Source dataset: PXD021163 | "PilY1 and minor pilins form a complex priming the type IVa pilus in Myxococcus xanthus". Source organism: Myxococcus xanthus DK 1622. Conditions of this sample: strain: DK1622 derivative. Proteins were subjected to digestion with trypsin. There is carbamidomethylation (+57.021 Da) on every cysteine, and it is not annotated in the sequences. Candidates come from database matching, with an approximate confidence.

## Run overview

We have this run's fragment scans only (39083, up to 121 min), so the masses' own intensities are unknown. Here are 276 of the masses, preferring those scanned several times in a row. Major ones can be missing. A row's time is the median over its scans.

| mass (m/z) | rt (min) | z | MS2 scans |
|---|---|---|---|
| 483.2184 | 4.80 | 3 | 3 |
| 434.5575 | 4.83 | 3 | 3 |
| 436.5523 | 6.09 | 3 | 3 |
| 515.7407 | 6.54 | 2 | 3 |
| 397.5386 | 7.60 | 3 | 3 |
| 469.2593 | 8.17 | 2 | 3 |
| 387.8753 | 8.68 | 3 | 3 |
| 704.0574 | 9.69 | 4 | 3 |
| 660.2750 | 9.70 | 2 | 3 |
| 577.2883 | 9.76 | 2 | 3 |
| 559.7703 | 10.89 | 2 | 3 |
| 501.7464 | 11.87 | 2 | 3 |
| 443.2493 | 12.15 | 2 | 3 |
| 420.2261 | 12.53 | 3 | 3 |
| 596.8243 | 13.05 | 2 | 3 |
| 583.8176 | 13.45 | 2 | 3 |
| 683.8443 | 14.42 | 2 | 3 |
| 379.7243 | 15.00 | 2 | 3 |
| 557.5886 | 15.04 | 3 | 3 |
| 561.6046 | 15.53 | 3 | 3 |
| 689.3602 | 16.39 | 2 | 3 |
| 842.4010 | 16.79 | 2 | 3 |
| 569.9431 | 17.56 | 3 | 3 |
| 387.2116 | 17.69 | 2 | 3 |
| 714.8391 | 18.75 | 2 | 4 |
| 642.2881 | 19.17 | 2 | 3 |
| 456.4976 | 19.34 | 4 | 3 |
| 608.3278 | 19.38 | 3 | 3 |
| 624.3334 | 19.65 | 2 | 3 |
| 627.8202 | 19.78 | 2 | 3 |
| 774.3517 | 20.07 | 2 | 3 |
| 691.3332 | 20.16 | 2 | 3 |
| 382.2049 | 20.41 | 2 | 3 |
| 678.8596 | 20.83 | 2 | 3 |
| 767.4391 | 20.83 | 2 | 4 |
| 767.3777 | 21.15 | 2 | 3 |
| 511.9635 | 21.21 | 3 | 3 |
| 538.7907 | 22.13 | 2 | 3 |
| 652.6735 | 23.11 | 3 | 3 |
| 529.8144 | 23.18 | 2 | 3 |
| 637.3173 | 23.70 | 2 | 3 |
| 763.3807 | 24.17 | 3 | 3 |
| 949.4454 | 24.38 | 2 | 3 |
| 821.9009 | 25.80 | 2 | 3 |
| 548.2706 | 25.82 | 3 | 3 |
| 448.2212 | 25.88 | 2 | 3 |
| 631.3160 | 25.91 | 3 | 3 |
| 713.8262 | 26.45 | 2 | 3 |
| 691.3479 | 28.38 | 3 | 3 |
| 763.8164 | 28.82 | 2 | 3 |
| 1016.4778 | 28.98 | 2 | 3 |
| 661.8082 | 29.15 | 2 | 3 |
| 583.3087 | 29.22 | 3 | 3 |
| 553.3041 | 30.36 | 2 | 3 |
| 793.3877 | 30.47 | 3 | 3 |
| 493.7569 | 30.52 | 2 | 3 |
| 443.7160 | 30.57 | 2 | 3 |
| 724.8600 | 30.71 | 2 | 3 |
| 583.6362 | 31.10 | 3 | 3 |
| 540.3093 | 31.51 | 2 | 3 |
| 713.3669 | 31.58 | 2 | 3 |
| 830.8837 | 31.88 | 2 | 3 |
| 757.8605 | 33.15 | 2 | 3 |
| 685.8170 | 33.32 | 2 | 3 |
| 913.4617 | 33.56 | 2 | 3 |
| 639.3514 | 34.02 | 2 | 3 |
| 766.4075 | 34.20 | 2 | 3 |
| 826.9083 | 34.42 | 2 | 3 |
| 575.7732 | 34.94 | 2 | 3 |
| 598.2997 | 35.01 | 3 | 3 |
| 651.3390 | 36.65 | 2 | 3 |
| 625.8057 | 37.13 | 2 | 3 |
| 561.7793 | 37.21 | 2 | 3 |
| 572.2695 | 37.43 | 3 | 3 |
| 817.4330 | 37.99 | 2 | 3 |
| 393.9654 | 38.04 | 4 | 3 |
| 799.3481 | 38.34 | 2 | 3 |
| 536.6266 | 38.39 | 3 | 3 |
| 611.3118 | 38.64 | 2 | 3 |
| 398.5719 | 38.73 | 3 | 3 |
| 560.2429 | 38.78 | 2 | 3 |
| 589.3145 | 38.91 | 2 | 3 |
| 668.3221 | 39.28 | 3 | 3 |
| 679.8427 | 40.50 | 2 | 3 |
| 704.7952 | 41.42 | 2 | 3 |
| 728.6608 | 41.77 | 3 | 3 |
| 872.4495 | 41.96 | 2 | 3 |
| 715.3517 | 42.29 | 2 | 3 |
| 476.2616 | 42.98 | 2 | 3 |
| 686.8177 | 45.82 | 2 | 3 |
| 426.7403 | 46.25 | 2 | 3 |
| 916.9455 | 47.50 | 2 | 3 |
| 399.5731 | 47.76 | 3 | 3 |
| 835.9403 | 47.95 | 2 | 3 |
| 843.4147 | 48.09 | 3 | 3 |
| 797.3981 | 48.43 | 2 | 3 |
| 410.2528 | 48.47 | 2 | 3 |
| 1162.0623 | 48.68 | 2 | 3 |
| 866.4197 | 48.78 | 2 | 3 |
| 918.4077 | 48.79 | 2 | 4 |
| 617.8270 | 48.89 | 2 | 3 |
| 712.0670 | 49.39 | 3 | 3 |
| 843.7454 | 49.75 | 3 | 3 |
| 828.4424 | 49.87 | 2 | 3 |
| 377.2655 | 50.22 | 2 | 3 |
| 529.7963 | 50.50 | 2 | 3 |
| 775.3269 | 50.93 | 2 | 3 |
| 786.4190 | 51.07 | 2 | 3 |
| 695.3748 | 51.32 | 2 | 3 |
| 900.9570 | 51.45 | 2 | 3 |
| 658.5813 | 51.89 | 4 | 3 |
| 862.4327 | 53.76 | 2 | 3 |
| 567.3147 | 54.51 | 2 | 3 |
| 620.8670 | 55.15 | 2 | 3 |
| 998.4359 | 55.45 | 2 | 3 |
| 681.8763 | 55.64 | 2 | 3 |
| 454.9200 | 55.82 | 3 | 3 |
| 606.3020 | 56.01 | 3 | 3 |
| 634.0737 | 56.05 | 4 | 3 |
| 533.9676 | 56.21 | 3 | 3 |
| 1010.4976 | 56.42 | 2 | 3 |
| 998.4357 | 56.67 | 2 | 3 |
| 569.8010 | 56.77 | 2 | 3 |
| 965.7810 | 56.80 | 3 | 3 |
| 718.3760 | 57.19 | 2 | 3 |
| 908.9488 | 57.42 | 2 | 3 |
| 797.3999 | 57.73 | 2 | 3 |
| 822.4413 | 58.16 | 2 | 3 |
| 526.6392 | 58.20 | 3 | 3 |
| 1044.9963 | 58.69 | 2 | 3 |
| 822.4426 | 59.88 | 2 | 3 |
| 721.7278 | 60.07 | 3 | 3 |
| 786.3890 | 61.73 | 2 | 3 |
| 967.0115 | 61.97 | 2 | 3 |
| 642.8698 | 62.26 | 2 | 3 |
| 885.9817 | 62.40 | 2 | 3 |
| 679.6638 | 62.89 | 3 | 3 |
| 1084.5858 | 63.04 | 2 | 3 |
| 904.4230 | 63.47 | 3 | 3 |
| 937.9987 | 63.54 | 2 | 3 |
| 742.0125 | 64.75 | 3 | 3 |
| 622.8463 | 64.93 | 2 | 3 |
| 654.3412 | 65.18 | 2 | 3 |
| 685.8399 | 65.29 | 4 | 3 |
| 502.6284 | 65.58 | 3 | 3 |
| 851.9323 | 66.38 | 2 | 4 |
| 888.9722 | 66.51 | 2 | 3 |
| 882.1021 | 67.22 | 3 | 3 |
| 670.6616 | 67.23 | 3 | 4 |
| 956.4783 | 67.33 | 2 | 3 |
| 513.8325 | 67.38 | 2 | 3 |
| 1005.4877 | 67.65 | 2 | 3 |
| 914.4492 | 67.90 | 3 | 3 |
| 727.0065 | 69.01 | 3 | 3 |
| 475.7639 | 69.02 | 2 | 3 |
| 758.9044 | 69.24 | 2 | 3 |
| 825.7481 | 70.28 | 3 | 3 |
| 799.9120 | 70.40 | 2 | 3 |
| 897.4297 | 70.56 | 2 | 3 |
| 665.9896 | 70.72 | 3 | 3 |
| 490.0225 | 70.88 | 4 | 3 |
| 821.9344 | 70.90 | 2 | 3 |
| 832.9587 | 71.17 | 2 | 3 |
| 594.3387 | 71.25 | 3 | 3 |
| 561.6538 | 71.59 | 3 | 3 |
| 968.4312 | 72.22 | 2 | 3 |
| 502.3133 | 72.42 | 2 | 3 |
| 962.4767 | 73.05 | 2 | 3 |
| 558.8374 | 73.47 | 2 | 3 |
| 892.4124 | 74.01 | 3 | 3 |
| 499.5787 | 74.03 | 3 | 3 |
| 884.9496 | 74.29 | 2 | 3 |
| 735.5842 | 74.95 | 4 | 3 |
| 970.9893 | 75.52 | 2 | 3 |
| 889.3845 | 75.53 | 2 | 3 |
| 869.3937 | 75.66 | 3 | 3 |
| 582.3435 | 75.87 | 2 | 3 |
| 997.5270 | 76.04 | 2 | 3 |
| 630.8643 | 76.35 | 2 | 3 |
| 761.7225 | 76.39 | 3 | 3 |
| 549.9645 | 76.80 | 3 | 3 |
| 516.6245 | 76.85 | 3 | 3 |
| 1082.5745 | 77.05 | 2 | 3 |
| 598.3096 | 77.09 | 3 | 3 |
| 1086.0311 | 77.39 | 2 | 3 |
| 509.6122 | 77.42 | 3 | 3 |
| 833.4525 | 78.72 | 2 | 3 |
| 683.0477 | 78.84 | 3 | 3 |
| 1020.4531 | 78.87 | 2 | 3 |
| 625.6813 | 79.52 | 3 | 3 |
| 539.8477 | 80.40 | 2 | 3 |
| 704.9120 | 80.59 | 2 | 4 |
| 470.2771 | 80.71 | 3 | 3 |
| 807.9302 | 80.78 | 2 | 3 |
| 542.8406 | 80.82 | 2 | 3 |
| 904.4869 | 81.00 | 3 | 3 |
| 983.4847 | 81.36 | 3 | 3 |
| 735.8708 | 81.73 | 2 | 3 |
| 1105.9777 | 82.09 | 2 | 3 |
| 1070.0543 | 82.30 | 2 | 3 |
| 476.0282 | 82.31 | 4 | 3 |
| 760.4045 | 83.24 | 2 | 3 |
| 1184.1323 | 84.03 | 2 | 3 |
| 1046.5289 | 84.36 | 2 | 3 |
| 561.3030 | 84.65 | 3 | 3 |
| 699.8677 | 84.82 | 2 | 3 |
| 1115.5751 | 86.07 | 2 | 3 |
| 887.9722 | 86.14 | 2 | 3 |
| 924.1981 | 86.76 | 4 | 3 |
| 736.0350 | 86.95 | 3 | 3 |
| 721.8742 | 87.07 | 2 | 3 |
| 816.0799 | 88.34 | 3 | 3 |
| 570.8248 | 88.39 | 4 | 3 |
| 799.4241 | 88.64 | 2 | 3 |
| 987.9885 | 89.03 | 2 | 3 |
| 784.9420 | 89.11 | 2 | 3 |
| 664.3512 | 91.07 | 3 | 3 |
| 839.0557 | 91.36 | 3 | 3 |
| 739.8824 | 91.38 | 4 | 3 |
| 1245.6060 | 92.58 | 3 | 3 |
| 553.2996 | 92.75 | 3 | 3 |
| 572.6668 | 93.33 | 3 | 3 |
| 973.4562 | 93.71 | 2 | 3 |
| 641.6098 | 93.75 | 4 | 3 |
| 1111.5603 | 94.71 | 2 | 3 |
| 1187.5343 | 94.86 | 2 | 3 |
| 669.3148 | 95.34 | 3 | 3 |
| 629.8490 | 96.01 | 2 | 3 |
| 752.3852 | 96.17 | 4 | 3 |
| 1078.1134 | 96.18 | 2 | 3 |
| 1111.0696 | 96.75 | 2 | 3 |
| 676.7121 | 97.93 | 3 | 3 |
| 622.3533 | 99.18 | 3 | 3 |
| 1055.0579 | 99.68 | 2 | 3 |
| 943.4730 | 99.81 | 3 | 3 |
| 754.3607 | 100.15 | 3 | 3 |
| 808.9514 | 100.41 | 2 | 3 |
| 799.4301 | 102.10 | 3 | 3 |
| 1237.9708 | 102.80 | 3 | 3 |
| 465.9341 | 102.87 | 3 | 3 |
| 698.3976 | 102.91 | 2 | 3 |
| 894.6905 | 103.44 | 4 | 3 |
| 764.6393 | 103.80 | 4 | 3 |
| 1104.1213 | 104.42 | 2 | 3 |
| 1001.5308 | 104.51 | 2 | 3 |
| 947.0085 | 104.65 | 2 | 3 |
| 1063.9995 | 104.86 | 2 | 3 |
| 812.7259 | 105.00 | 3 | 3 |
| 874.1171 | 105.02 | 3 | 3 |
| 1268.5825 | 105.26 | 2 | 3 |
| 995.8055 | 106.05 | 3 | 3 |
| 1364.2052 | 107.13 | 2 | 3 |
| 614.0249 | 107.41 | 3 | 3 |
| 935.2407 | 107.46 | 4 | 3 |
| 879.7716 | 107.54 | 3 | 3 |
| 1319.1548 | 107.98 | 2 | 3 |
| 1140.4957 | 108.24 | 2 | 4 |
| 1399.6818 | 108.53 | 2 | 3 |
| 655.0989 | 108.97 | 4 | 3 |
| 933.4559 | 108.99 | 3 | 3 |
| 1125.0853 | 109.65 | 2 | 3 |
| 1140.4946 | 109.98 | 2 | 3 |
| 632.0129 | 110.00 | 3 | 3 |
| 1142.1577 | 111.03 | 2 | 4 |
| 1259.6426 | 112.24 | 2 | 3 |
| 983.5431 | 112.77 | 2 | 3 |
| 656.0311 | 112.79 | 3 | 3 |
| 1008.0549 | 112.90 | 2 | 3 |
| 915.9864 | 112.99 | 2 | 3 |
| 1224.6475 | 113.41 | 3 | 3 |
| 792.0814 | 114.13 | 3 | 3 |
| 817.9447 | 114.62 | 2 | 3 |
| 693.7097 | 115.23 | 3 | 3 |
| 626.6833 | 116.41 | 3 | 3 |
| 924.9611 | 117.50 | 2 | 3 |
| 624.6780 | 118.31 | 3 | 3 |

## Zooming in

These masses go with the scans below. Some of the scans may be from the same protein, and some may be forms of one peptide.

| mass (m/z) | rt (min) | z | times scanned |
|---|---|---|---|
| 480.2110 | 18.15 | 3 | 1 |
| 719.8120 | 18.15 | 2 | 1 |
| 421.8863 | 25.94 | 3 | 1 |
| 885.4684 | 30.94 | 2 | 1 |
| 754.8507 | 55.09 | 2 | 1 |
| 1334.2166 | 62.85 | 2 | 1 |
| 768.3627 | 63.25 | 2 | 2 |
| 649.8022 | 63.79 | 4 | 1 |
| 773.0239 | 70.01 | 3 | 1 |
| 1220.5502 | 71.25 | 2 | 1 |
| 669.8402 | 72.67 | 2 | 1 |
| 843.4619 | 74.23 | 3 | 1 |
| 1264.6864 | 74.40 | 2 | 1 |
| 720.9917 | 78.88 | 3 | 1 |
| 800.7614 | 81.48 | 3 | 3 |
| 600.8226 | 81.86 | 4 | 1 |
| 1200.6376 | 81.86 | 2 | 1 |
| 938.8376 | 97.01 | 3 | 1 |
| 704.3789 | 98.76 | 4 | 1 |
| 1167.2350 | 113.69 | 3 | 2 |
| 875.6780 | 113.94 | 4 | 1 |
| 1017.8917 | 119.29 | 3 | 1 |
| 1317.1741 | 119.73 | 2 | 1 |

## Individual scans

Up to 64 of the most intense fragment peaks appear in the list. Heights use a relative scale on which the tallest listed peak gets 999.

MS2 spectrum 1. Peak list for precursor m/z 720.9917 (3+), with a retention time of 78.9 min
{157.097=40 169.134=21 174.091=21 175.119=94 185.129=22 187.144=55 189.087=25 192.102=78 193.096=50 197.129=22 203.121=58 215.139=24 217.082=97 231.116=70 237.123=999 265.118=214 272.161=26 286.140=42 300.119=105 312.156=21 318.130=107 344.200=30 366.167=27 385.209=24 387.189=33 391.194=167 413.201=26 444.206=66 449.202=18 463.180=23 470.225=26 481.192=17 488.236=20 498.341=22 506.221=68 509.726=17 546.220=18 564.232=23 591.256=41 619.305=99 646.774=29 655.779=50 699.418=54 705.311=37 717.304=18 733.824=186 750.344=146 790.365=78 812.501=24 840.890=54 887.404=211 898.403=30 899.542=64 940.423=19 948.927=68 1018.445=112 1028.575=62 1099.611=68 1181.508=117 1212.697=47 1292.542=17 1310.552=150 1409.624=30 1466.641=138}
Plausible peptides:
1) TYTDTIGVEYMHMLDSER: 99%
Fragment annotation:
ion	m/z
a2	237.123
b2	265.118
y7	887.404
y12^2+	733.824
y3	391.194
y10	1310.552
y6	750.344
y12	1466.641
y9	1181.508
y8	1018.445
internal-TDT	318.130
internal-TDT-18	300.119
y5	619.305
internal-TD	217.082
y1	175.119
y13^2+	790.365
y4	506.221
y16^2+	948.927
y7^2+	444.206
internal-TI-28	187.144
y14^2+	840.890
y10^2+	655.779
internal-GVE	286.140
y9^2+	591.256
internal-GV	157.097
y11^2+	705.311
internal-DTIG	387.189
y11	1409.624
y15^2+	898.403
y10-18^2+	646.774
b3	366.167
internal-TIG	272.161
internal-TD-28	189.087
internal-TI	215.139
b4-18	463.180
b5-18	564.232
internal-TI-18	197.129
internal-GVEY	449.202
y8^2+	509.726
b4	481.192
y10-18	1292.542
Probable second peptide in the scan: MVLAESISNPLLR/2 at m/z 721.91, with b2 231.116, b3 344.200, y4 498.341, y6 699.418, y7 812.501, y9 1028.575, y10 1099.611, y11 1212.697

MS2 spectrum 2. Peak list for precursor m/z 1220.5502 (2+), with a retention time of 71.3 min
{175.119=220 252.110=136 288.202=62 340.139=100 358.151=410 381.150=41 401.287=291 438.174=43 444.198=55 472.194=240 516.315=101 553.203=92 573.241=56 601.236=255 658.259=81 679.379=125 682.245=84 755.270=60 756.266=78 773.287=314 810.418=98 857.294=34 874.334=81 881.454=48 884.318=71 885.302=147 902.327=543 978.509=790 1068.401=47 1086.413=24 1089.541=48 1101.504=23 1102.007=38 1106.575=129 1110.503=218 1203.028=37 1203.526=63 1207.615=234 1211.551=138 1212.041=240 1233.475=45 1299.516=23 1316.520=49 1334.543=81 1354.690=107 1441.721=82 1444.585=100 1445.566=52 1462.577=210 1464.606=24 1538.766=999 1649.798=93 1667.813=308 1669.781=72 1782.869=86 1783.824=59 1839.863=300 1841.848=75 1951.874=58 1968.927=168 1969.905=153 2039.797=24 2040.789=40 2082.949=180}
Plausible peptides:
1) YGHNEGDEPSFTQPAMYDIIR: 99%
Fragment annotation:
ion	m/z
y13	1538.766
y8	978.509
b8	902.327
b3	358.151
b7	773.287
y14	1667.813
y16	1839.863
y3	401.287
b5	601.236
b4	472.194
precursor-17^2+	1212.041
y10	1207.615
y1	175.119
y19^2+	1110.503
b13	1462.577
y18	2082.949
b8-17	885.302
precursor-18^2+	1211.551
internal-HN	252.110
y9	1106.575
y5	679.379
y11	1354.690
y4	516.315
b13-18	1444.585
b3-18	340.139
y6	810.418
y14-18	1649.798
y12	1441.721
b6	658.259
a8	874.334
b12	1334.543
b7-17	756.266
b8-18	884.318
y2	288.202
b7-18	755.270
y17-17	1951.874
a5	573.241
a4	444.198
b13-17	1445.566
b12-18	1316.520
y9-17	1089.541
y7	881.454
b10-18	1068.401
b11	1233.475
internal-GHNE	438.174
internal-HNE	381.150
b18 isotope	2040.789
y19-18^2+ isotope	1102.007
b18	2039.797
b10	1086.413
y19-18^2+	1101.504

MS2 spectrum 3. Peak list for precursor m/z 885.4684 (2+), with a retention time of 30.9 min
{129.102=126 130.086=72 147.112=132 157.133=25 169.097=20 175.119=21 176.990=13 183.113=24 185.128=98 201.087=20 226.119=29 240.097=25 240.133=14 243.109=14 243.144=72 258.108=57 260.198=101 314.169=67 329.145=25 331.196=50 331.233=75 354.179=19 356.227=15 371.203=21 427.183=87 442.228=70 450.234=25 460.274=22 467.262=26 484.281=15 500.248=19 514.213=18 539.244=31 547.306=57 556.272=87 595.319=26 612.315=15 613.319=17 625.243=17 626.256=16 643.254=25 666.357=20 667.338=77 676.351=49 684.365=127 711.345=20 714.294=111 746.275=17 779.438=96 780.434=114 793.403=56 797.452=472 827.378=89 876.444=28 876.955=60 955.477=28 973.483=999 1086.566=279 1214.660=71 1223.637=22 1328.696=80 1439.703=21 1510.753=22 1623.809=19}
Plausible peptides:
1) LAEQNKIPAEESEAIK: 99%
Fragment annotation:
ion	m/z
y9	973.483
b7	797.452
y10	1086.566
y1	147.112
b6	684.365
y1-18	129.102
b7-17	780.434
y2	260.198
b2	185.128
b7-18	779.438
b5	556.272
internal-PAEE	427.183
y12	1328.696
b6-17	667.338
y3	331.233
internal-NK	243.144
y1-17	130.086
y11	1214.660
b4	442.228
b3	314.169
precursor-17^2+	876.955
internal-EQ	258.108
y5	547.306
y14^2+	793.403
y6	676.351
b5-17	539.244
y8	876.444
y9-18	955.477
a2	157.133
internal-PAEESE	643.254
internal-EQ-18	240.097
internal-AEQ	329.145
y4	460.274
b14	1510.753
b11	1223.637
b13	1439.703
internal-QNK	371.203
internal-AE	201.087
b13-18^2+	711.345
internal-PA	169.097
b6-18	666.357
b15	1623.809
internal-EQNK	500.248
internal-PAEES	514.213
internal-NKI	356.227
b11^2+	612.315
internal-QN	243.109

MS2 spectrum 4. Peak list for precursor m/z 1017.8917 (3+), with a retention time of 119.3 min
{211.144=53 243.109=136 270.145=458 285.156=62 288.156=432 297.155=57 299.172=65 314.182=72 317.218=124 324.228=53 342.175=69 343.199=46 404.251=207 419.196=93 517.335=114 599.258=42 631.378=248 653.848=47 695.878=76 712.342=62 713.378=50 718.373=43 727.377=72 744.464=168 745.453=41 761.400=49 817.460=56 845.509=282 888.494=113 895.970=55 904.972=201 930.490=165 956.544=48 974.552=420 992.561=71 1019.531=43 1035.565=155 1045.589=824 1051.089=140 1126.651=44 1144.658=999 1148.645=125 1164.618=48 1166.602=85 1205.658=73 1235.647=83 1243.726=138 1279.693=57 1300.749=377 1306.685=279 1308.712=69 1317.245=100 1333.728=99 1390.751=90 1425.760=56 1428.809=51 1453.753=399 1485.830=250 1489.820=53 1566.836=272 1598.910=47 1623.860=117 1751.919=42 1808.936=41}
Plausible peptides:
1) TSVMPLLIHGDAAFIGQGVVAETLNLSGLK: 99%
Fragment annotation:
ion	m/z
y11	1144.658
y10	1045.589
b3-18	270.145
b3	288.156
y9	974.552
b14	1453.753
y13	1300.749
y8	845.509
b13	1306.685
b15	1566.836
y15	1485.830
y6	631.378
y4	404.251
b18^2+	904.972
y7	744.464
y12	1243.726
internal-GQG	243.109
y3	317.218
b16	1623.860
y5	517.335
y26^2+	1317.245
b4	419.196
b12	1235.647
b14^2+	727.377
b9	992.561
internal-GQGV	342.175
internal-IGQ	299.172
internal-QGV	285.156
a14	1425.760
b18-18^2+	895.970
internal-PL	211.144
internal-PLL	324.228
y14	1428.809
b11	1164.618
y9-18	956.544
b13^2+	653.848
y16	1598.910
y11-18	1126.651
b14-18^2+	718.373
b17	1751.919
b18	1808.936

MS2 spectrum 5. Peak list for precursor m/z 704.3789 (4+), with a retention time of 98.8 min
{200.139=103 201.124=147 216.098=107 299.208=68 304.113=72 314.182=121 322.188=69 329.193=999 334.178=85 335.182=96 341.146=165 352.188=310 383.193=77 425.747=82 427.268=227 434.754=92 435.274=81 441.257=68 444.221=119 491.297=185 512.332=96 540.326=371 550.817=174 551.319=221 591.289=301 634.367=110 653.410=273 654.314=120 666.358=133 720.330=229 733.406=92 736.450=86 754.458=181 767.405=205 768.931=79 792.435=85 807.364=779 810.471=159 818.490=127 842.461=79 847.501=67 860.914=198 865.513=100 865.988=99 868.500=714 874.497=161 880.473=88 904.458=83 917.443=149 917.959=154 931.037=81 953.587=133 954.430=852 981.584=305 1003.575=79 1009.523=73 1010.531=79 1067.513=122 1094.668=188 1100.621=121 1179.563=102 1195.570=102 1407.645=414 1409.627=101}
Plausible peptides:
1) GRLNVLTNILGKQPDQIFSEFDGPR: 99%
Fragment annotation:
ion	m/z
y3	329.193
y8	954.430
y7	807.364
b8	868.500
y12	1407.645
b5	540.326
b9	981.584
y5	591.289
b6	653.410
y6	720.330
b12^3+	427.268
y15^2+	860.914
b10	1094.668
b9^2+	491.297
b7	754.458
internal-QPD	341.146
b16^2+	874.497
b15^2+	810.471
a9	953.587
y9	1067.513
internal-GKQ	314.182
y4	444.221
internal-TN	216.098
y10	1195.570
b16-17^2+	865.988
a5	512.332
b8^2+	434.754
b7-18	736.450
b8-18^2+	425.747
b17^2+	931.037
b4	441.257
internal-LGK	299.208

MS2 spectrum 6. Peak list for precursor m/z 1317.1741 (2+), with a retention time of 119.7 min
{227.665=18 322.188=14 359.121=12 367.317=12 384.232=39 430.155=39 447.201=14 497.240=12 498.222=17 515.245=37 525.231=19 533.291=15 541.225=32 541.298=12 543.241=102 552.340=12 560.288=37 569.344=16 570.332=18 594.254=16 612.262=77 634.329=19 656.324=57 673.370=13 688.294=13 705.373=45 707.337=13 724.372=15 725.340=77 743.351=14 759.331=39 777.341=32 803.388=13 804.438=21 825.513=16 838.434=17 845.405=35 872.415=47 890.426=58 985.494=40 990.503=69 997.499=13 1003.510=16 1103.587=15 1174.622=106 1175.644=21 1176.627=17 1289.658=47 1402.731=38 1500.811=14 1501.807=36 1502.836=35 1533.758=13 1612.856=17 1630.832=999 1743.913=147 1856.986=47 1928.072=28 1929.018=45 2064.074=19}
Plausible peptides:
1) FSLDGGEALIPMLDALGEVATGMGLR: 99%
Fragment annotation:
ion	m/z
y16	1630.832
y17	1743.913
y12	1174.622
y10	990.503
b9	890.426
y18	1856.986
b9-18	872.415
y13	1289.658
y7	705.373
b10-18	985.494
b8-18	759.331
y14	1402.731
b8	777.341
y8	804.438
y6	634.329
b10	1003.510
y11	1103.587
y5	533.291
y15	1533.758
b7-18	688.294
internal-DGGE	359.121

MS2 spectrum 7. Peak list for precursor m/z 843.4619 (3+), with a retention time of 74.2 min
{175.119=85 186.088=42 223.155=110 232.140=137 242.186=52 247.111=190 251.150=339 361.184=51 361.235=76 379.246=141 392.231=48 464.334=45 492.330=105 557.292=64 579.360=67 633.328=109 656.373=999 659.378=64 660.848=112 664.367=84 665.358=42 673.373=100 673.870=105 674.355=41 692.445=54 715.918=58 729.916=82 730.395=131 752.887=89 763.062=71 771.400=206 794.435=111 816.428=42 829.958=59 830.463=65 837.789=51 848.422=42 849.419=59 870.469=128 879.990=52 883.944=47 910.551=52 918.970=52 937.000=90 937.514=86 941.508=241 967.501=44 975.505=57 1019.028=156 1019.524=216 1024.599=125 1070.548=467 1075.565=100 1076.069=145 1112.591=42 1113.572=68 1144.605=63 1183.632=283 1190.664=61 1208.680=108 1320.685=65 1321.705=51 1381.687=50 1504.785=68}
Plausible peptides:
1) KLHLSLAFNPSHLEAVDPVVEGR: 99%
Fragment annotation:
ion	m/z
y6	656.373
y10	1070.548
internal-LH	251.150
y11	1183.632
y9	941.508
y19^2+ isotope	1019.524
y7	771.400
y19^2+	1019.028
y20^2+ isotope	1076.069
b3	379.246
y2	232.140
y8	870.469
b9	1024.599
y12^2+	660.848
b14^2+	794.435
internal-LH-28	223.155
b11	1208.680
b4	492.330
b12^2+ isotope	673.870
y20^2+	1075.565
b12^2+	673.373
b17^2+	937.000
y14^2+	752.887
y1	175.119
b12-18^2+	664.367
b13^2+	729.916
b3-18	361.235
y21^3+	763.062
y14	1504.785
b5	579.360
b15^2+ isotope	830.463
y12	1320.685
b11-18	1190.664
b15^2+	829.958
y18^2+	975.505
b6	692.445
b2	242.186
b8	910.551
y17^2+	918.970
precursor-17^3+	837.789
y3	361.184
a4	464.334

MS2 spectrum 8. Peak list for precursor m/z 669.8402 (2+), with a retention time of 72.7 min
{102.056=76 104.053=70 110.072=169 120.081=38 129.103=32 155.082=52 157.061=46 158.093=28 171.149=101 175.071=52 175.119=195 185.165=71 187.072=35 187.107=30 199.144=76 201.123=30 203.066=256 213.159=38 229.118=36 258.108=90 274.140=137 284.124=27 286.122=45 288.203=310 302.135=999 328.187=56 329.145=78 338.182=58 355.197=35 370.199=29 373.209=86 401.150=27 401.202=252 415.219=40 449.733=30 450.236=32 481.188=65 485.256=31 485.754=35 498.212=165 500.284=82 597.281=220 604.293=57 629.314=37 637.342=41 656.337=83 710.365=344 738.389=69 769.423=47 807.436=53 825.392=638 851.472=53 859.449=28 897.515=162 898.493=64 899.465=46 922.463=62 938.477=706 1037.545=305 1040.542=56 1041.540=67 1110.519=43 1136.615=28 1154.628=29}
Plausible peptides:
1) SDVVIDLVCYR: 99%
Fragment annotation:
ion	m/z
b3	302.135
y7	938.477
y6	825.392
y5	710.365
y8	1037.545
b2	203.066
b4	401.202
y4	597.281
y1	175.119
y3	498.212
a3	274.140
internal-VV-28	171.149
a4	373.209
internal-VV	199.144
internal-VI-28	185.165
y3-17	481.188
y2	338.182
internal-VID	328.187
a2	175.071
internal-VI	213.159
b6	629.314
internal-ID	229.118
internal-ID-28	201.123
y9	1136.615
y1-17	158.093
b3-18	284.124
Probable second peptide in the scan: RIEAGEIEAALLTHPDIR/3 at m/z 668.70, with y2 288.203, y4 500.284, y5 637.342, b6 656.337, y6 738.389, b7 769.423, y7 851.472, b10 1040.542

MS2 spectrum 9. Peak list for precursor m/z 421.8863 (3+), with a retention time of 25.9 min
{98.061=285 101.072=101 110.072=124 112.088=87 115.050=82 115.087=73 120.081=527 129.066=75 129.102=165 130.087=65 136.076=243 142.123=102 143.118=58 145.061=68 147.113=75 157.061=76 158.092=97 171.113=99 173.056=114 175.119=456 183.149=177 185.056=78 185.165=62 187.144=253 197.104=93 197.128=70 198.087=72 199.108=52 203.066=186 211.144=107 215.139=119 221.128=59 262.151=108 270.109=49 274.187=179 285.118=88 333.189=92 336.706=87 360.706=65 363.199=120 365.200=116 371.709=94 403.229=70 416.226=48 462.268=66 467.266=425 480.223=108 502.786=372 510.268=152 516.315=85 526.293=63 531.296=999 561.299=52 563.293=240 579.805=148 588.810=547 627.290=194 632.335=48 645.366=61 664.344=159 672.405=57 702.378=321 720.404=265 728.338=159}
Plausible peptides:
1) SN(deam)GAGRPIFSTR: 99%
Fragment annotation:
ion	m/z
y10^2+	531.296
y11^2+	588.810
imm(F)	120.081
y1	175.119
y8^2+	467.266
y9^2+	502.786
y6	720.404
b2	203.066
internal-PI-28	183.149
y4	510.268
y11-18^2+	579.805
y3	363.199
internal-N(deam)G	173.056
internal-PI	211.144
internal-GA-28	101.072
y1-17	158.092
imm(R-17)	112.088
b2-18	185.056
internal-GA	129.066
internal-N(deam)G-28	145.061
y6^2+	360.706

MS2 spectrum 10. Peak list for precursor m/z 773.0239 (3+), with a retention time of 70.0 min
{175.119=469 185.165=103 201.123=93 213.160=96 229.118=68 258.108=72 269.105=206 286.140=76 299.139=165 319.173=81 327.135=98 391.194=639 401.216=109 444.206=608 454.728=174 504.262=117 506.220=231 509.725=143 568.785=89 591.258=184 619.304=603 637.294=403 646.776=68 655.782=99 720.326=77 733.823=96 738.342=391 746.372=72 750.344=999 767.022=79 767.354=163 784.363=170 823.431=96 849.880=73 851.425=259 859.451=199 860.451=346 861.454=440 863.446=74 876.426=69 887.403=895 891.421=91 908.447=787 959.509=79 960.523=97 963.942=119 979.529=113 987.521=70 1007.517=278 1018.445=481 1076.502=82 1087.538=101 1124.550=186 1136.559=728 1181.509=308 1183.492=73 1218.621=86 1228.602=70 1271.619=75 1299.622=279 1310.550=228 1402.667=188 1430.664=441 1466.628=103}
Against scan 1, the neutral mass is about 156.10 Da heavier. Shared peaks include scan 1's y8, y8^2+, y9, y9^2+, y10, y10^2+, y12 and y12^2+. Shifted by that mass: that scan's b4 to 637.294 (b5 here).
Plausible peptides:
1) RTYTDTIGVEYMHMLDSER: 99%
Fragment annotation:
ion	m/z
y6	750.344
y7	887.403
b8	908.447
b10	1136.559
y3	391.194
y7^2+	444.206
y5	619.304
y8	1018.445
y1	175.119
b12	1430.664
b5	637.294
b6	738.342
y9	1181.509
b11	1299.622
b9	1007.517
b7	851.425
y4	506.220
y10	1310.550
internal-MH	269.105
a12	1402.667
y9^2+	591.258
b8^2+	454.728
b13^2+	784.363
precursor-17^3+	767.354
y8^2+	509.725
b16^2+	963.942
b9^2+	504.262
y12	1466.628
y10^2+	655.782
y12^2+	733.823
a7	823.431
internal-VE-28	201.123
b8-17	891.421
b10^2+	568.785
precursor-18^3+	767.022
b6-18	720.326
internal-GVE	286.140
a11	1271.619
b14^2+	849.880
y10-18^2+	646.776
internal-VE	229.118

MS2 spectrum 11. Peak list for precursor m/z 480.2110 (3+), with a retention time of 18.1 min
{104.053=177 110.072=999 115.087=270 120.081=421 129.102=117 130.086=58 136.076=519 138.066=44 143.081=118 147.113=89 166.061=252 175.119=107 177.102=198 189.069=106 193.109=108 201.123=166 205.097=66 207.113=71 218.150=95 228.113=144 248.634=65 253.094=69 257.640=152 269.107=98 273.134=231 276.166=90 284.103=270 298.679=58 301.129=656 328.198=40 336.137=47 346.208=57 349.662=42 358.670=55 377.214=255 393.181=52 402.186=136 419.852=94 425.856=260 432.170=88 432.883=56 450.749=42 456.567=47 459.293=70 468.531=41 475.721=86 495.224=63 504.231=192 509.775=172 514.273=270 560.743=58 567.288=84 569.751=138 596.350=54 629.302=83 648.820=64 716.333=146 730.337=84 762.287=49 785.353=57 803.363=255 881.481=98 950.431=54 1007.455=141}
Plausible peptides:
1) YHMGFSSDHTTR: 99%
Fragment annotation:
ion	m/z
imm(H)	110.072
b2	301.129
imm(Y)	136.076
imm(F)	120.081
y4	514.273
y11^3+	425.856
y3	377.214
y7	803.363
a2	273.134
internal-GF-28	177.102
y9^2+	504.231
imm(M)	104.053
y4^2+	257.640
y6	716.333
y9	1007.455
y10^2+	569.751
y7^2+	402.186
y1	175.119
internal-MG	189.069
internal-HM	269.107
y2	276.166
b3	432.170
y8^2+	475.721
y5	629.302
internal-DH	253.094
internal-GF	205.097
y4-18^2+	248.634
y9-18^2+	495.224
y10-18^2+	560.743
y7-18	785.353
y6^2+	358.670
y8	950.431
y7-18^2+	393.181
internal-MGF	336.137
y6-18^2+	349.662
Probable second peptide in the scan: AAYDHGEVHLQAK/3 at m/z 480.24, with b2 143.081, y1 147.113, y2 218.150, y3 346.208, y4 459.293, y5 596.350, y8 881.481

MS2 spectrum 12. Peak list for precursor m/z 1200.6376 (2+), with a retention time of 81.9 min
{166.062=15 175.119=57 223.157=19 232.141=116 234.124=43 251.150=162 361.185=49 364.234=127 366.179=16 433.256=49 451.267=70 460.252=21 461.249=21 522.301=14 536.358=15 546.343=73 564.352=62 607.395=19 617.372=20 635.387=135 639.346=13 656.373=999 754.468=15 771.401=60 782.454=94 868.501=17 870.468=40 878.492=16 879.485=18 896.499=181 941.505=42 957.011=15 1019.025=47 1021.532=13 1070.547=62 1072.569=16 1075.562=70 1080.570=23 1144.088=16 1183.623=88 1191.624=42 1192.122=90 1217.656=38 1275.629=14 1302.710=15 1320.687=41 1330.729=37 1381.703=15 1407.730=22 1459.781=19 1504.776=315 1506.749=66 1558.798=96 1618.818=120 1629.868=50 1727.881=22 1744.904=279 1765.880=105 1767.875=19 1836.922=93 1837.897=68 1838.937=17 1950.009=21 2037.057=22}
Compared with scan 7, this peptide measures about 128.10 Da lighter. Recurring here: scan 7's y8, y9, y10, y11, y12, y14, y19^2+ and y20^2+. Shifted by that mass: that scan's b4 to 364.234 (b3 here), b5 to 451.267 (b4 here), b6 to 564.352 (b5 here), b8 to 782.454 (b7 here), b9 to 896.499 (b8 here).
Plausible peptides:
1) LHLSLAFNPSHLEAVDPVVEGR: 99%
Fragment annotation:
ion	m/z
y6	656.373
y14	1504.776
b16	1744.904
b8	896.499
b2	251.150
b6	635.387
b3	364.234
y15	1618.818
y2	232.141
y16	1765.880
b7	782.454
y17	1836.922
precursor-17^2+	1192.122
y11	1183.623
b5-18	546.343
y20^2+	1075.562
b4	451.267
y10	1070.547
b5	564.352
y7	771.401
y1	175.119
b15	1629.868
y3	361.185
b4-18	433.256
y19^2+	1019.025
y9	941.505
precursor-18^2+	1191.624
y12	1320.687
y8	870.468
b12	1330.729
y19	2037.057
y13	1407.730
b16-17	1727.881
y4	460.252
y18	1950.009
b6-18	617.372
b13	1459.781
a6	607.395
a2	223.157
a8	868.501
y21^2+	1144.088
b8-18	878.492
a5	536.358
y6-17	639.346

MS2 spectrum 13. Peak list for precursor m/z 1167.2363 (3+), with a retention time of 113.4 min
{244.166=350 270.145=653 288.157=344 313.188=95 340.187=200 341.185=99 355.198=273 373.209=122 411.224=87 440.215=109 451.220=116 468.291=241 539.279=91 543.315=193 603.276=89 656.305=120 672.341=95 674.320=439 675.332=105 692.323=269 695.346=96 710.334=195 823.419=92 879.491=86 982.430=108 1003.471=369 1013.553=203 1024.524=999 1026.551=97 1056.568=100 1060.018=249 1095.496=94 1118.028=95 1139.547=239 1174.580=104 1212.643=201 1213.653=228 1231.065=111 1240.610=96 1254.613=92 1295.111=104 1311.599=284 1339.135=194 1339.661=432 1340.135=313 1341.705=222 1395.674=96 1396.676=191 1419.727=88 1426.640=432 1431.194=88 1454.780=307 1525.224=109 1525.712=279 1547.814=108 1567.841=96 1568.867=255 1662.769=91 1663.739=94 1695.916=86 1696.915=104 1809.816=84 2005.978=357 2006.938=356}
Plausible peptides:
1) SSLYSTAIAQMLDIPVFHVN(deam)GDDPEACVHIAK: 90%
Fragment annotation:
ion	m/z
y9	1024.524
b3-18	270.145
y13	1426.640
y18^2+	1003.471
y18	2005.978
b3	288.157
y12	1311.599
y14	1525.712
b7-18	692.323
y19^2+	1060.018
y4	468.291
y10	1139.547
b7	710.334
y24^2+	1339.135
internal-STAI	373.209
y12^2+	656.305
b4	451.220
y22-17^2+	1231.065
y28^2+	1525.224
y23-17^2+	1295.111
y25^2+	1395.674
internal-PVFHVN(deam)	695.346
internal-IAQ	313.188
b8	823.419
y15	1662.769
y26^2+	1431.194
y16	1809.816

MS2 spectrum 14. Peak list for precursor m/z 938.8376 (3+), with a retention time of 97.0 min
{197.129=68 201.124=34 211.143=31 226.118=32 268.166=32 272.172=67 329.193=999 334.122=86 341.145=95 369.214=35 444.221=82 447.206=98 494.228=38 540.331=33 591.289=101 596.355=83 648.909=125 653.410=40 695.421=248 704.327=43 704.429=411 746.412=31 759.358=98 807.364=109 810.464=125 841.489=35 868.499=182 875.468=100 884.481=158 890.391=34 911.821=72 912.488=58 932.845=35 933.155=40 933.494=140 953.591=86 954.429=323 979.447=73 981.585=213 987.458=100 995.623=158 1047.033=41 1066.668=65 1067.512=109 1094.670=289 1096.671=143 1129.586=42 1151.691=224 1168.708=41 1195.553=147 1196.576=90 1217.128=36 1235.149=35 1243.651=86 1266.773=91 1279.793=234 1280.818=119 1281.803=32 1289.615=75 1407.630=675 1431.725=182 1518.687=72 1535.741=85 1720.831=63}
The same neutral mass as scan 5, in a different charge state, but 2 min earlier. Recurring here: that scan's b10, b15^2+, y3, y4, y5, y7, y8 and y9.
Plausible peptides:
1) GRLNVLTNILGKQPDQIFSEFDGPR: 99%
Fragment annotation:
ion	m/z
y3	329.193
b13^2+	704.429
y8	954.429
b10	1094.670
b13-18^2+	695.421
b12	1279.793
b11	1151.691
b9	981.585
b8	868.499
b15^2+	810.464
y7	807.364
y9	1067.512
y5	591.289
y13-18^2+	759.358
internal-QPD	341.145
b22^2+	1243.651
a9	953.591
y4	444.221
y13-17	1518.687
y2	272.172
a10	1066.668
y15	1720.831
y12^2+	704.327
y20-17^2+	1129.586
precursor-17^3+	933.155
b6	653.410
b22-17^2+	1235.149
precursor-18^3+	932.845
b7-17^2+	369.214
b5	540.331
internal-QP	226.118

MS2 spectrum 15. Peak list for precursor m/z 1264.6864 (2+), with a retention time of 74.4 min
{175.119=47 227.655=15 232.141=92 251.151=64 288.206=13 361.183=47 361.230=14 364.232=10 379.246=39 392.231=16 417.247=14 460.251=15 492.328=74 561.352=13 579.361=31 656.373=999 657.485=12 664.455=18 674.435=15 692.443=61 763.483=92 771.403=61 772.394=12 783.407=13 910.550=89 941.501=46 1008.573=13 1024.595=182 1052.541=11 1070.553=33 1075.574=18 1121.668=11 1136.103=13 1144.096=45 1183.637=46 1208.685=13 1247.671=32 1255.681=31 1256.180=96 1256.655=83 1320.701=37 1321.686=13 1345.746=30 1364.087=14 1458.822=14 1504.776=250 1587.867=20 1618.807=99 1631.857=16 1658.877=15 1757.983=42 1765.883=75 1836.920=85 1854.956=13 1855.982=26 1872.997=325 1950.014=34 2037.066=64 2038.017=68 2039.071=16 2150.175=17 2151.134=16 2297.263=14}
Same neutral mass as scan 7, in a different charge state and at about the same time. Shared peaks include that scan's y6, y7, y9, y10, y11, y12, y14 and y20^2+.
Plausible peptides:
1) KLHLSLAFNPSHLEAVDPVVEGR: 99%
Fragment annotation:
ion	m/z
y6	656.373
b17	1872.997
y14	1504.776
b9	1024.595
y15	1618.807
precursor-17^2+	1256.180
y2	232.141
b7	763.483
b8	910.550
y17	1836.920
y16	1765.883
b4	492.328
internal-LH	251.151
y19	2037.066
b6	692.443
y7	771.403
y3	361.183
y1	175.119
y11	1183.637
y9	941.501
y21^2+	1144.096
b16	1757.983
b3	379.246
y12	1320.701
y18	1950.014
y10	1070.553
b5	579.361
precursor-18^2+	1255.681
b12	1345.746
b17-17	1855.982
b14	1587.867
y20^2+	1075.574
a6	664.455
b20-18	2150.175
b20-17	2151.134
b6-18	674.435
y4	460.251
b15	1658.877
b3-18	361.230
b13	1458.822
b21	2297.263
b11	1208.685
b17-18	1854.956
b5-18	561.352
y10-18	1052.541
b10	1121.668
internal-LHL	364.232

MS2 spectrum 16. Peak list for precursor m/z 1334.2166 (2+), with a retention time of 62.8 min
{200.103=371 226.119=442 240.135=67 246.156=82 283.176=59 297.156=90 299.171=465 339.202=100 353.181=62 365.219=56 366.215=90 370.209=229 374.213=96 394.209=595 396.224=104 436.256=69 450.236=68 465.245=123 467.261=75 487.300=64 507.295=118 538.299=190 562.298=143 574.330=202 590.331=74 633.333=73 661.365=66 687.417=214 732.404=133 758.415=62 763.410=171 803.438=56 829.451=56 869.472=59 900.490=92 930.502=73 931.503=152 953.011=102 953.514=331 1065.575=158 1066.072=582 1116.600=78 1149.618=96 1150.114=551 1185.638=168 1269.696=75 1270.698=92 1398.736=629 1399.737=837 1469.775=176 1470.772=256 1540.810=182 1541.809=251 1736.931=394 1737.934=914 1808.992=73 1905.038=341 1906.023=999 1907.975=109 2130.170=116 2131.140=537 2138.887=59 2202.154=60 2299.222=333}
Plausible peptides:
1) AQVAPAPQPAPVAAPGQSVQDISLQAR: 99%
Fragment annotation:
ion	m/z
b19	1737.934
y13 isotope	1399.737
y13	1398.736
internal-PAPQ	394.209
b3	299.171
internal-PQ	226.119
y17	1736.931
b2	200.103
y19	1905.038
y14 isotope	1470.772
y15 isotope	1541.809
b4	370.209
y6	687.417
y5	574.330
b6	538.299
y15	1540.810
y14	1469.775
b8	763.410
y21^2+	1065.575
b10	931.503
internal-PAPQPA	562.298
internal-PAPVAA	507.295
internal-QVAP	396.224
y19^2+	953.011
internal-VAPA	339.202
y3	374.213
y23^2+	1149.618
b14 isotope	1270.698
internal-APQ	297.156
y2	246.156
y10	1116.600
b5	467.261
b14	1269.696
internal-PQPAPV	590.331
y8	930.502
internal-PAPVA	436.256
b5-17	450.236
internal-APA	240.135
y4	487.300
b4-17	353.181
internal-PAPV	365.219

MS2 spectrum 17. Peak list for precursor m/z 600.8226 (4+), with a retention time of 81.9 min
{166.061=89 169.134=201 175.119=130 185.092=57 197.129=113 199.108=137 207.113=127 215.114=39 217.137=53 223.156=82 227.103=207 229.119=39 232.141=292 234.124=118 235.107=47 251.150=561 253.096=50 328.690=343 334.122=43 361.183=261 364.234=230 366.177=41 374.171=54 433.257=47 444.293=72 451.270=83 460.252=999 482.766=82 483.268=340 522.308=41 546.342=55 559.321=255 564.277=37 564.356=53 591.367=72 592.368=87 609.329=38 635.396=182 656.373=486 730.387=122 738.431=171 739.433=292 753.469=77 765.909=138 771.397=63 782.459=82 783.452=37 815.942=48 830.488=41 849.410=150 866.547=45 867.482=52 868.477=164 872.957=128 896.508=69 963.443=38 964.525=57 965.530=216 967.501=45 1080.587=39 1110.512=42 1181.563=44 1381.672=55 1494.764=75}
The same neutral mass as scan 12, at another charge and at about the same time. Shared peaks include scan 12's b7, b8, y1, y2, y3, y4, y6 and y7.
Plausible peptides:
1) LHLSLAFNPSHLEAVDPVVEGR: 99%
Fragment annotation:
ion	m/z
y4	460.252
b2	251.150
y6	656.373
y6^2+	328.690
y2	232.141
y3	361.183
y5	559.321
b3	364.234
internal-PV-28	169.134
b14^2+	765.909
y1	175.119
b16^2+	872.957
b13^2+	730.387
internal-PV	197.129
b4	451.270
a2	223.156
b7	782.459
b8	896.508
y7	771.397
internal-PS	185.092
b5-18	546.342
b5	564.356
b4-18	433.257
internal-VE	229.119
y2-17	215.114
b10	1080.587
b11^2+	609.329
internal-PSHLE	564.277

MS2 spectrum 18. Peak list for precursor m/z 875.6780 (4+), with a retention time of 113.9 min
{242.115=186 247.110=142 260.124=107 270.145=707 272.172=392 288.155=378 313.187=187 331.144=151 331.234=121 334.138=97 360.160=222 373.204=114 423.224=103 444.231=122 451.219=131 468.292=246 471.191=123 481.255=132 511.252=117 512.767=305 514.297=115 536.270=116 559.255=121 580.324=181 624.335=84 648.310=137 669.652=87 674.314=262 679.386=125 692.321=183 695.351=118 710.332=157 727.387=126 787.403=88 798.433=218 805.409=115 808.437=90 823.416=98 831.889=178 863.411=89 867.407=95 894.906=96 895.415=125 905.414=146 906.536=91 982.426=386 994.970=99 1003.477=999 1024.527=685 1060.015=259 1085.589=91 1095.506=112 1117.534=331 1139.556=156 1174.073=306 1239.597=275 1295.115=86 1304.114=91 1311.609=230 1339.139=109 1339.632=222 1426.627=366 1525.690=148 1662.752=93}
The same neutral mass as scan 13, in a different charge state. The peaks in common include that scan's y10, y12, y13, y14, y15, y18^2+, y19^2+ and y24^2+.
Plausible peptides:
1) SSLYSTAIAQMLDIPVFHVN(deam)GDDPEACVHIAK: 98%
Fragment annotation:
ion	m/z
y18^2+	1003.477
b3-18	270.145
y9	1024.527
b3	288.155
y13	1426.627
y20^2+	1117.534
y21^2+	1174.073
y9^2+	512.767
y22^2+	1239.597
y19^2+	1060.015
y4	468.292
y12	1311.609
y24^2+ isotope	1339.632
internal-MLD	360.160
y7	798.433
internal-IAQ	313.187
internal-STA-18	242.115
b7-18	692.321
internal-PVFHV	580.324
y15^2+	831.889
b7	710.332
y10	1139.556
internal-AQM	331.144
y14	1525.690
y16^2+	905.414
internal-PVFH	481.255
b4	451.219
y6	727.387
internal-IAQM	444.231
y3	331.234
internal-PVFHVN(deam)	695.351
b8-18	805.409
y24^2+	1339.139
internal-STA	260.124
a4	423.224
y18-17^2+	994.970
b8	823.416
y15	1662.752
y23-17^2+	1295.115

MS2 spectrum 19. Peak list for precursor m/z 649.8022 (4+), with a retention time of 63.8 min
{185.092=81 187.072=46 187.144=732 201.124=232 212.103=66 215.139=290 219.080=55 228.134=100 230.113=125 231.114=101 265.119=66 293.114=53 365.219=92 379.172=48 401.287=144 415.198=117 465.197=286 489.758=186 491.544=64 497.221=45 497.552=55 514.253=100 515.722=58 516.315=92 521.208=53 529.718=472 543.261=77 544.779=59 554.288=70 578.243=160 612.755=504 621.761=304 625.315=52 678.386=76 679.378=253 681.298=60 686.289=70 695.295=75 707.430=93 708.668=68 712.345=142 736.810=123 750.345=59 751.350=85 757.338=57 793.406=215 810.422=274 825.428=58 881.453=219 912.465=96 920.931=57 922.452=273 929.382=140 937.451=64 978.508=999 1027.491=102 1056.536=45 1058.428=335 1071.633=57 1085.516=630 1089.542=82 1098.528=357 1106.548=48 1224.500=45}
Against scan 2, the neutral mass is about 156.09 Da heavier. The peaks in common include that scan's y3, y4, y5, y6, y7 and y8. Shifted by that mass: scan 2's b3 to 514.253 (b4 here), b5 to 757.338 (b6 here), b7 to 929.382 (b8 here), b8 to 1058.428 (b9 here).
Plausible peptides:
1) RYGHNEGDEPSFTQPAMYDIIR: 99%
Fragment annotation:
ion	m/z
y8	978.508
b11-18^2+	612.755
b9^2+	529.718
b9	1058.428
b11^2+	621.761
b8^2+	465.197
y6	810.422
y5	679.378
y7	881.453
y8^2+	489.758
b10^2+	578.243
y3	401.287
b8	929.382
internal-TQ	230.113
b13-18^2+	736.810
b4	514.253
y4	516.315
y9-17	1089.542
internal-PS	185.092
b12^2+	695.295
b12-18^2+	686.289
internal-TQ-18	212.103
y9-18^2+	544.779
b6	757.338
b13^3+	497.552
b9-17^2+	521.208
b6^2+	379.172
internal-EG	187.072
b11-18	1224.500
b4-17	497.221
Probable second peptide in the scan: TVADSLSATFMR/2 at m/z 649.83, with b2 201.124, y5 625.315, y6 712.345, y7 825.428, y8 912.465, y9 1027.491, y10 1098.528

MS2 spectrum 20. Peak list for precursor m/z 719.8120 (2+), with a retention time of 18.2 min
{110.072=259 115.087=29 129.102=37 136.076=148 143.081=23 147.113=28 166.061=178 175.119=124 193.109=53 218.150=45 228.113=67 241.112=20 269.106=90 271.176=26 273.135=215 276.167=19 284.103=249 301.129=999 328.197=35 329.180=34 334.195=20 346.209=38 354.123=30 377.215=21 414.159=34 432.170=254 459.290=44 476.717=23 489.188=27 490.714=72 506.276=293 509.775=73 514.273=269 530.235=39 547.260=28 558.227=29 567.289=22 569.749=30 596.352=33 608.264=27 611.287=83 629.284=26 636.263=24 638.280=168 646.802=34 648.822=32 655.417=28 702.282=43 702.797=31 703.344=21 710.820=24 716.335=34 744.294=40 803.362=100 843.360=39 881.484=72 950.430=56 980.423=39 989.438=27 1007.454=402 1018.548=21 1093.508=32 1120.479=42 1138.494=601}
The same neutral mass as scan 11, in a different charge state and at about the same time. Recurring here: scan 11's y2, y3, y4, y6, y7, y8, y9 and y10^2+.
Plausible peptides:
1) YHMGFSSDHTTR: 99%
Fragment annotation:
ion	m/z
b2	301.129
y10	1138.494
y9	1007.454
y4	514.273
imm(H)	110.072
b3	432.170
a2	273.135
y11^2+	638.280
imm(Y)	136.076
y1	175.119
y7	803.362
internal-HM	269.106
y5-18	611.287
y8	950.430
y10-18	1120.479
b3-18	414.159
y6	716.335
y10^2+	569.749
a5	608.264
b4	489.188
y9-18	989.438
b5	636.263
y3	377.215
internal-HM-28	241.112
y2	276.167
Probable second peptide in the scan: AAYDHGEVHLQAK/2 at m/z 719.86, with b2 143.081, y1 147.113, y2 218.150, y3 346.209, y4 459.290, b5 558.227, y5 596.352, b7 744.294, b8 843.360, y8 881.484, b9 980.423, y9 1018.548, b10 1093.508

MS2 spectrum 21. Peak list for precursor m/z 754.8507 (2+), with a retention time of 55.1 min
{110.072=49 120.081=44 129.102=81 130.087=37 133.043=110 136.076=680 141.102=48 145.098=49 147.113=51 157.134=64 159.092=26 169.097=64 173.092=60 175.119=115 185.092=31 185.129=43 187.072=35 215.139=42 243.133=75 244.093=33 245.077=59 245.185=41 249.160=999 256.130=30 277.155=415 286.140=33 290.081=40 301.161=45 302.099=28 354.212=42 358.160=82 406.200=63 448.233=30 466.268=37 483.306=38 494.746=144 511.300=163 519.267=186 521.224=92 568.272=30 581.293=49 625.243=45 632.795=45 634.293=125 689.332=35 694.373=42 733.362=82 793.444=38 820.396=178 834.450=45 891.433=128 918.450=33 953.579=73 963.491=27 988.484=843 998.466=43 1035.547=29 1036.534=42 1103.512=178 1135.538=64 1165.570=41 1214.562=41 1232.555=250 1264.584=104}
Plausible peptides:
1) YLEDPASVDASWR: 90%
Fragment annotation:
ion	m/z
a2	249.160
y9	988.484
imm(Y)	136.076
b2	277.155
y11	1232.555
y4	519.267
y7	820.396
y10	1103.512
y9^2+	494.746
y8	891.433
y5	634.293
y1	175.119
b4	521.224
internal-LED	358.160
y6	733.362
internal-LE	243.133
internal-PA	169.097
b3	406.200
internal-ED	245.077
internal-PA-28	141.102
internal-LE-28	215.139
internal-DA	187.072
internal-VDA	286.140
internal-PAS	256.130
y3	448.233
imm(W)	159.092

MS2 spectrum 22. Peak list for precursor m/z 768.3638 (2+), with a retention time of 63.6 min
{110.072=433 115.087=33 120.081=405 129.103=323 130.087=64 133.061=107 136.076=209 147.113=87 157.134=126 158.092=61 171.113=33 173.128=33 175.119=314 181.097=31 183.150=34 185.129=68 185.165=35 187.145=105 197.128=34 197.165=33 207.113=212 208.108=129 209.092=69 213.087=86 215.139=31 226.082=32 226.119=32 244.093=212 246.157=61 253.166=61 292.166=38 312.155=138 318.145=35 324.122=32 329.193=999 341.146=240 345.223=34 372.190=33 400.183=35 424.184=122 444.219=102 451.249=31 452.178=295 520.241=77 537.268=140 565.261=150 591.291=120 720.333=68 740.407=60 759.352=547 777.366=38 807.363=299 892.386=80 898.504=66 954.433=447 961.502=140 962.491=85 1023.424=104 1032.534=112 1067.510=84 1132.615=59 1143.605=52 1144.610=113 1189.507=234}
Compared with scan 5, the neutral mass is about 1278.77 Da lighter. The peaks in common include that scan's y3, y4, y5, y6, y7, y8 and y9.
Plausible peptides:
1) QPDQIFSEFDGPR: 99%
Fragment annotation:
ion	m/z
y3	329.193
precursor-18^2+	759.352
y8	954.433
imm(F)	120.081
y1	175.119
y7	807.363
b4-17	452.178
b3	341.146
b10-18	1189.507
internal-DQ	244.093
b5-17	565.261
b2-18	208.108
y5	591.291
y4	444.219
internal-PD	213.087
y9	1067.510
b2-17	209.092
y6	720.333
y1-17	158.092
b2	226.119
b3-17	324.122

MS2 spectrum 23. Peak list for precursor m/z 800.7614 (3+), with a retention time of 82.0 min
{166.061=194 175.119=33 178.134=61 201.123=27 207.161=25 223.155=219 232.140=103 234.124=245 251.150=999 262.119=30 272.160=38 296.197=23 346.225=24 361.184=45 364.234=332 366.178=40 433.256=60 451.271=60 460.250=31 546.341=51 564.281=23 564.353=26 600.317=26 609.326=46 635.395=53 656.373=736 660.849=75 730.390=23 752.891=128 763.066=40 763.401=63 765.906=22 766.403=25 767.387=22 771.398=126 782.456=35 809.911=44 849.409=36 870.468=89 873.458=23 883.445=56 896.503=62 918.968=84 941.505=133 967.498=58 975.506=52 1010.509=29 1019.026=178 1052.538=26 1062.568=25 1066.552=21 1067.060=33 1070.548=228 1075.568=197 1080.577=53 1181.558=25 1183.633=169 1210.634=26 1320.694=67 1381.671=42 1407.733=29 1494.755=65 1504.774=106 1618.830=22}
The same neutral mass as scan 17, at another charge and at about the same time. The peaks in common include scan 17's b13^2+, b14^2+, y1, y2, y3, y4, y6 and y7.
Plausible peptides:
1) LHLSLAFNPSHLEAVDPVVEGR: 99%
Fragment annotation:
ion	m/z
b2	251.150
y6	656.373
b3	364.234
internal-FN-28	234.124
y10	1070.548
a2	223.155
y20^2+	1075.568
y19^2+	1019.026
y11	1183.633
y9	941.505
y14^2+	752.891
y7	771.398
y14	1504.774
y2	232.140
y8	870.468
y17^2+	918.968
y12^2+	660.849
y12	1320.694
y21^3+ isotope	763.401
b8	896.503
b4-18	433.256
b4	451.271
y16^2+	883.445
b6	635.395
b10	1080.577
y18^2+	975.506
b5-18	546.341
b11^2+	609.326
y3	361.184
y15^2+	809.911
y21^3+	763.066
internal-SLA	272.160
b7	782.456
y20-17^2+	1067.060
y1	175.119
y4	460.250
internal-FN	262.119
y19-17^2+	1010.509
y13	1407.733
internal-LS	201.123
b5	564.353
b11-18^2+	600.317
y10-18	1052.538
b10-18	1062.568
b14^2+ isotope	766.403
b3-18	346.225
internal-PSHLE	564.281
b13^2+	730.390
internal-PVV	296.197
y15	1618.830
b14^2+	765.906
y20-18^2+	1066.552

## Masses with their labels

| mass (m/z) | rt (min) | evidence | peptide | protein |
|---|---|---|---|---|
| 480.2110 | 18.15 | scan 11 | YHMGFSSDHTTR | sucA |
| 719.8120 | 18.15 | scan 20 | YHMGFSSDHTTR | sucA |
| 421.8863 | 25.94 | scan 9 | SN(deam)GAGRPIFSTR | sucA |
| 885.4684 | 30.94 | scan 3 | LAEQNKIPAEESEAIK | sucA |
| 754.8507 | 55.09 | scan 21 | YLEDPASVDASWR | sucA |
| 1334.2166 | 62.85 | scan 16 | AQVAPAPQPAPVAAPGQSVQDISLQAR | sucA |
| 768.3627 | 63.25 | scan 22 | QPDQIFSEFDGPR | sucA |
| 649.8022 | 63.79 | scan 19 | RYGHNEGDEPSFTQPAMYDIIR | sucA |
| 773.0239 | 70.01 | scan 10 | RTYTDTIGVEYMHMLDSER | sucA |
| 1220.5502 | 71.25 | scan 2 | YGHNEGDEPSFTQPAMYDIIR | sucA |
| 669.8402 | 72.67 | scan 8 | SDVVIDLVCYR | sucA |
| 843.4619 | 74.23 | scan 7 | KLHLSLAFNPSHLEAVDPVVEGR | sucA |
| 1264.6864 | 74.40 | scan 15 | KLHLSLAFNPSHLEAVDPVVEGR | sucA |
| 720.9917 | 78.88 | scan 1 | TYTDTIGVEYMHMLDSER | sucA |
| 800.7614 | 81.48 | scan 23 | LHLSLAFNPSHLEAVDPVVEGR | sucA |
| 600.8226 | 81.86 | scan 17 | LHLSLAFNPSHLEAVDPVVEGR | sucA |
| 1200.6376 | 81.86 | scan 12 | LHLSLAFNPSHLEAVDPVVEGR | sucA |
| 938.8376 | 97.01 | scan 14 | GRLNVLTNILGKQPDQIFSEFDGPR | sucA |
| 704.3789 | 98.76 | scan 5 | GRLNVLTNILGKQPDQIFSEFDGPR | sucA |
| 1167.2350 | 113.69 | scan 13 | SSLYSTAIAQMLDIPVFHVN(deam)GDDPEACVHIAK | sucA |
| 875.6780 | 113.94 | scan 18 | SSLYSTAIAQMLDIPVFHVN(deam)GDDPEACVHIAK | sucA |
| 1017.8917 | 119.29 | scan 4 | TSVMPLLIHGDAAFIGQGVVAETLNLSGLK | sucA |
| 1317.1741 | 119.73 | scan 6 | FSLDGGEALIPMLDALGEVATGMGLR | sucA |

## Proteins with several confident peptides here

- Scans 1, 2, 3, 4, 5, 6, 7, 8, 9, 10, 11, 12, 13, 14, 15, 16, 17, 18, 19, 20, 21, 22 and 23: 17 peptides of oxoglutarate dehydrogenase (succinyl-transferring) (sucA, Q1CZK3). These scans cover residues 24-36, 42-53, 75-101, 174-192, 241-266, 276-300, 313-324, 328-350, 364-393, 420-451, 462-494 and 507-522 of its 963 residues.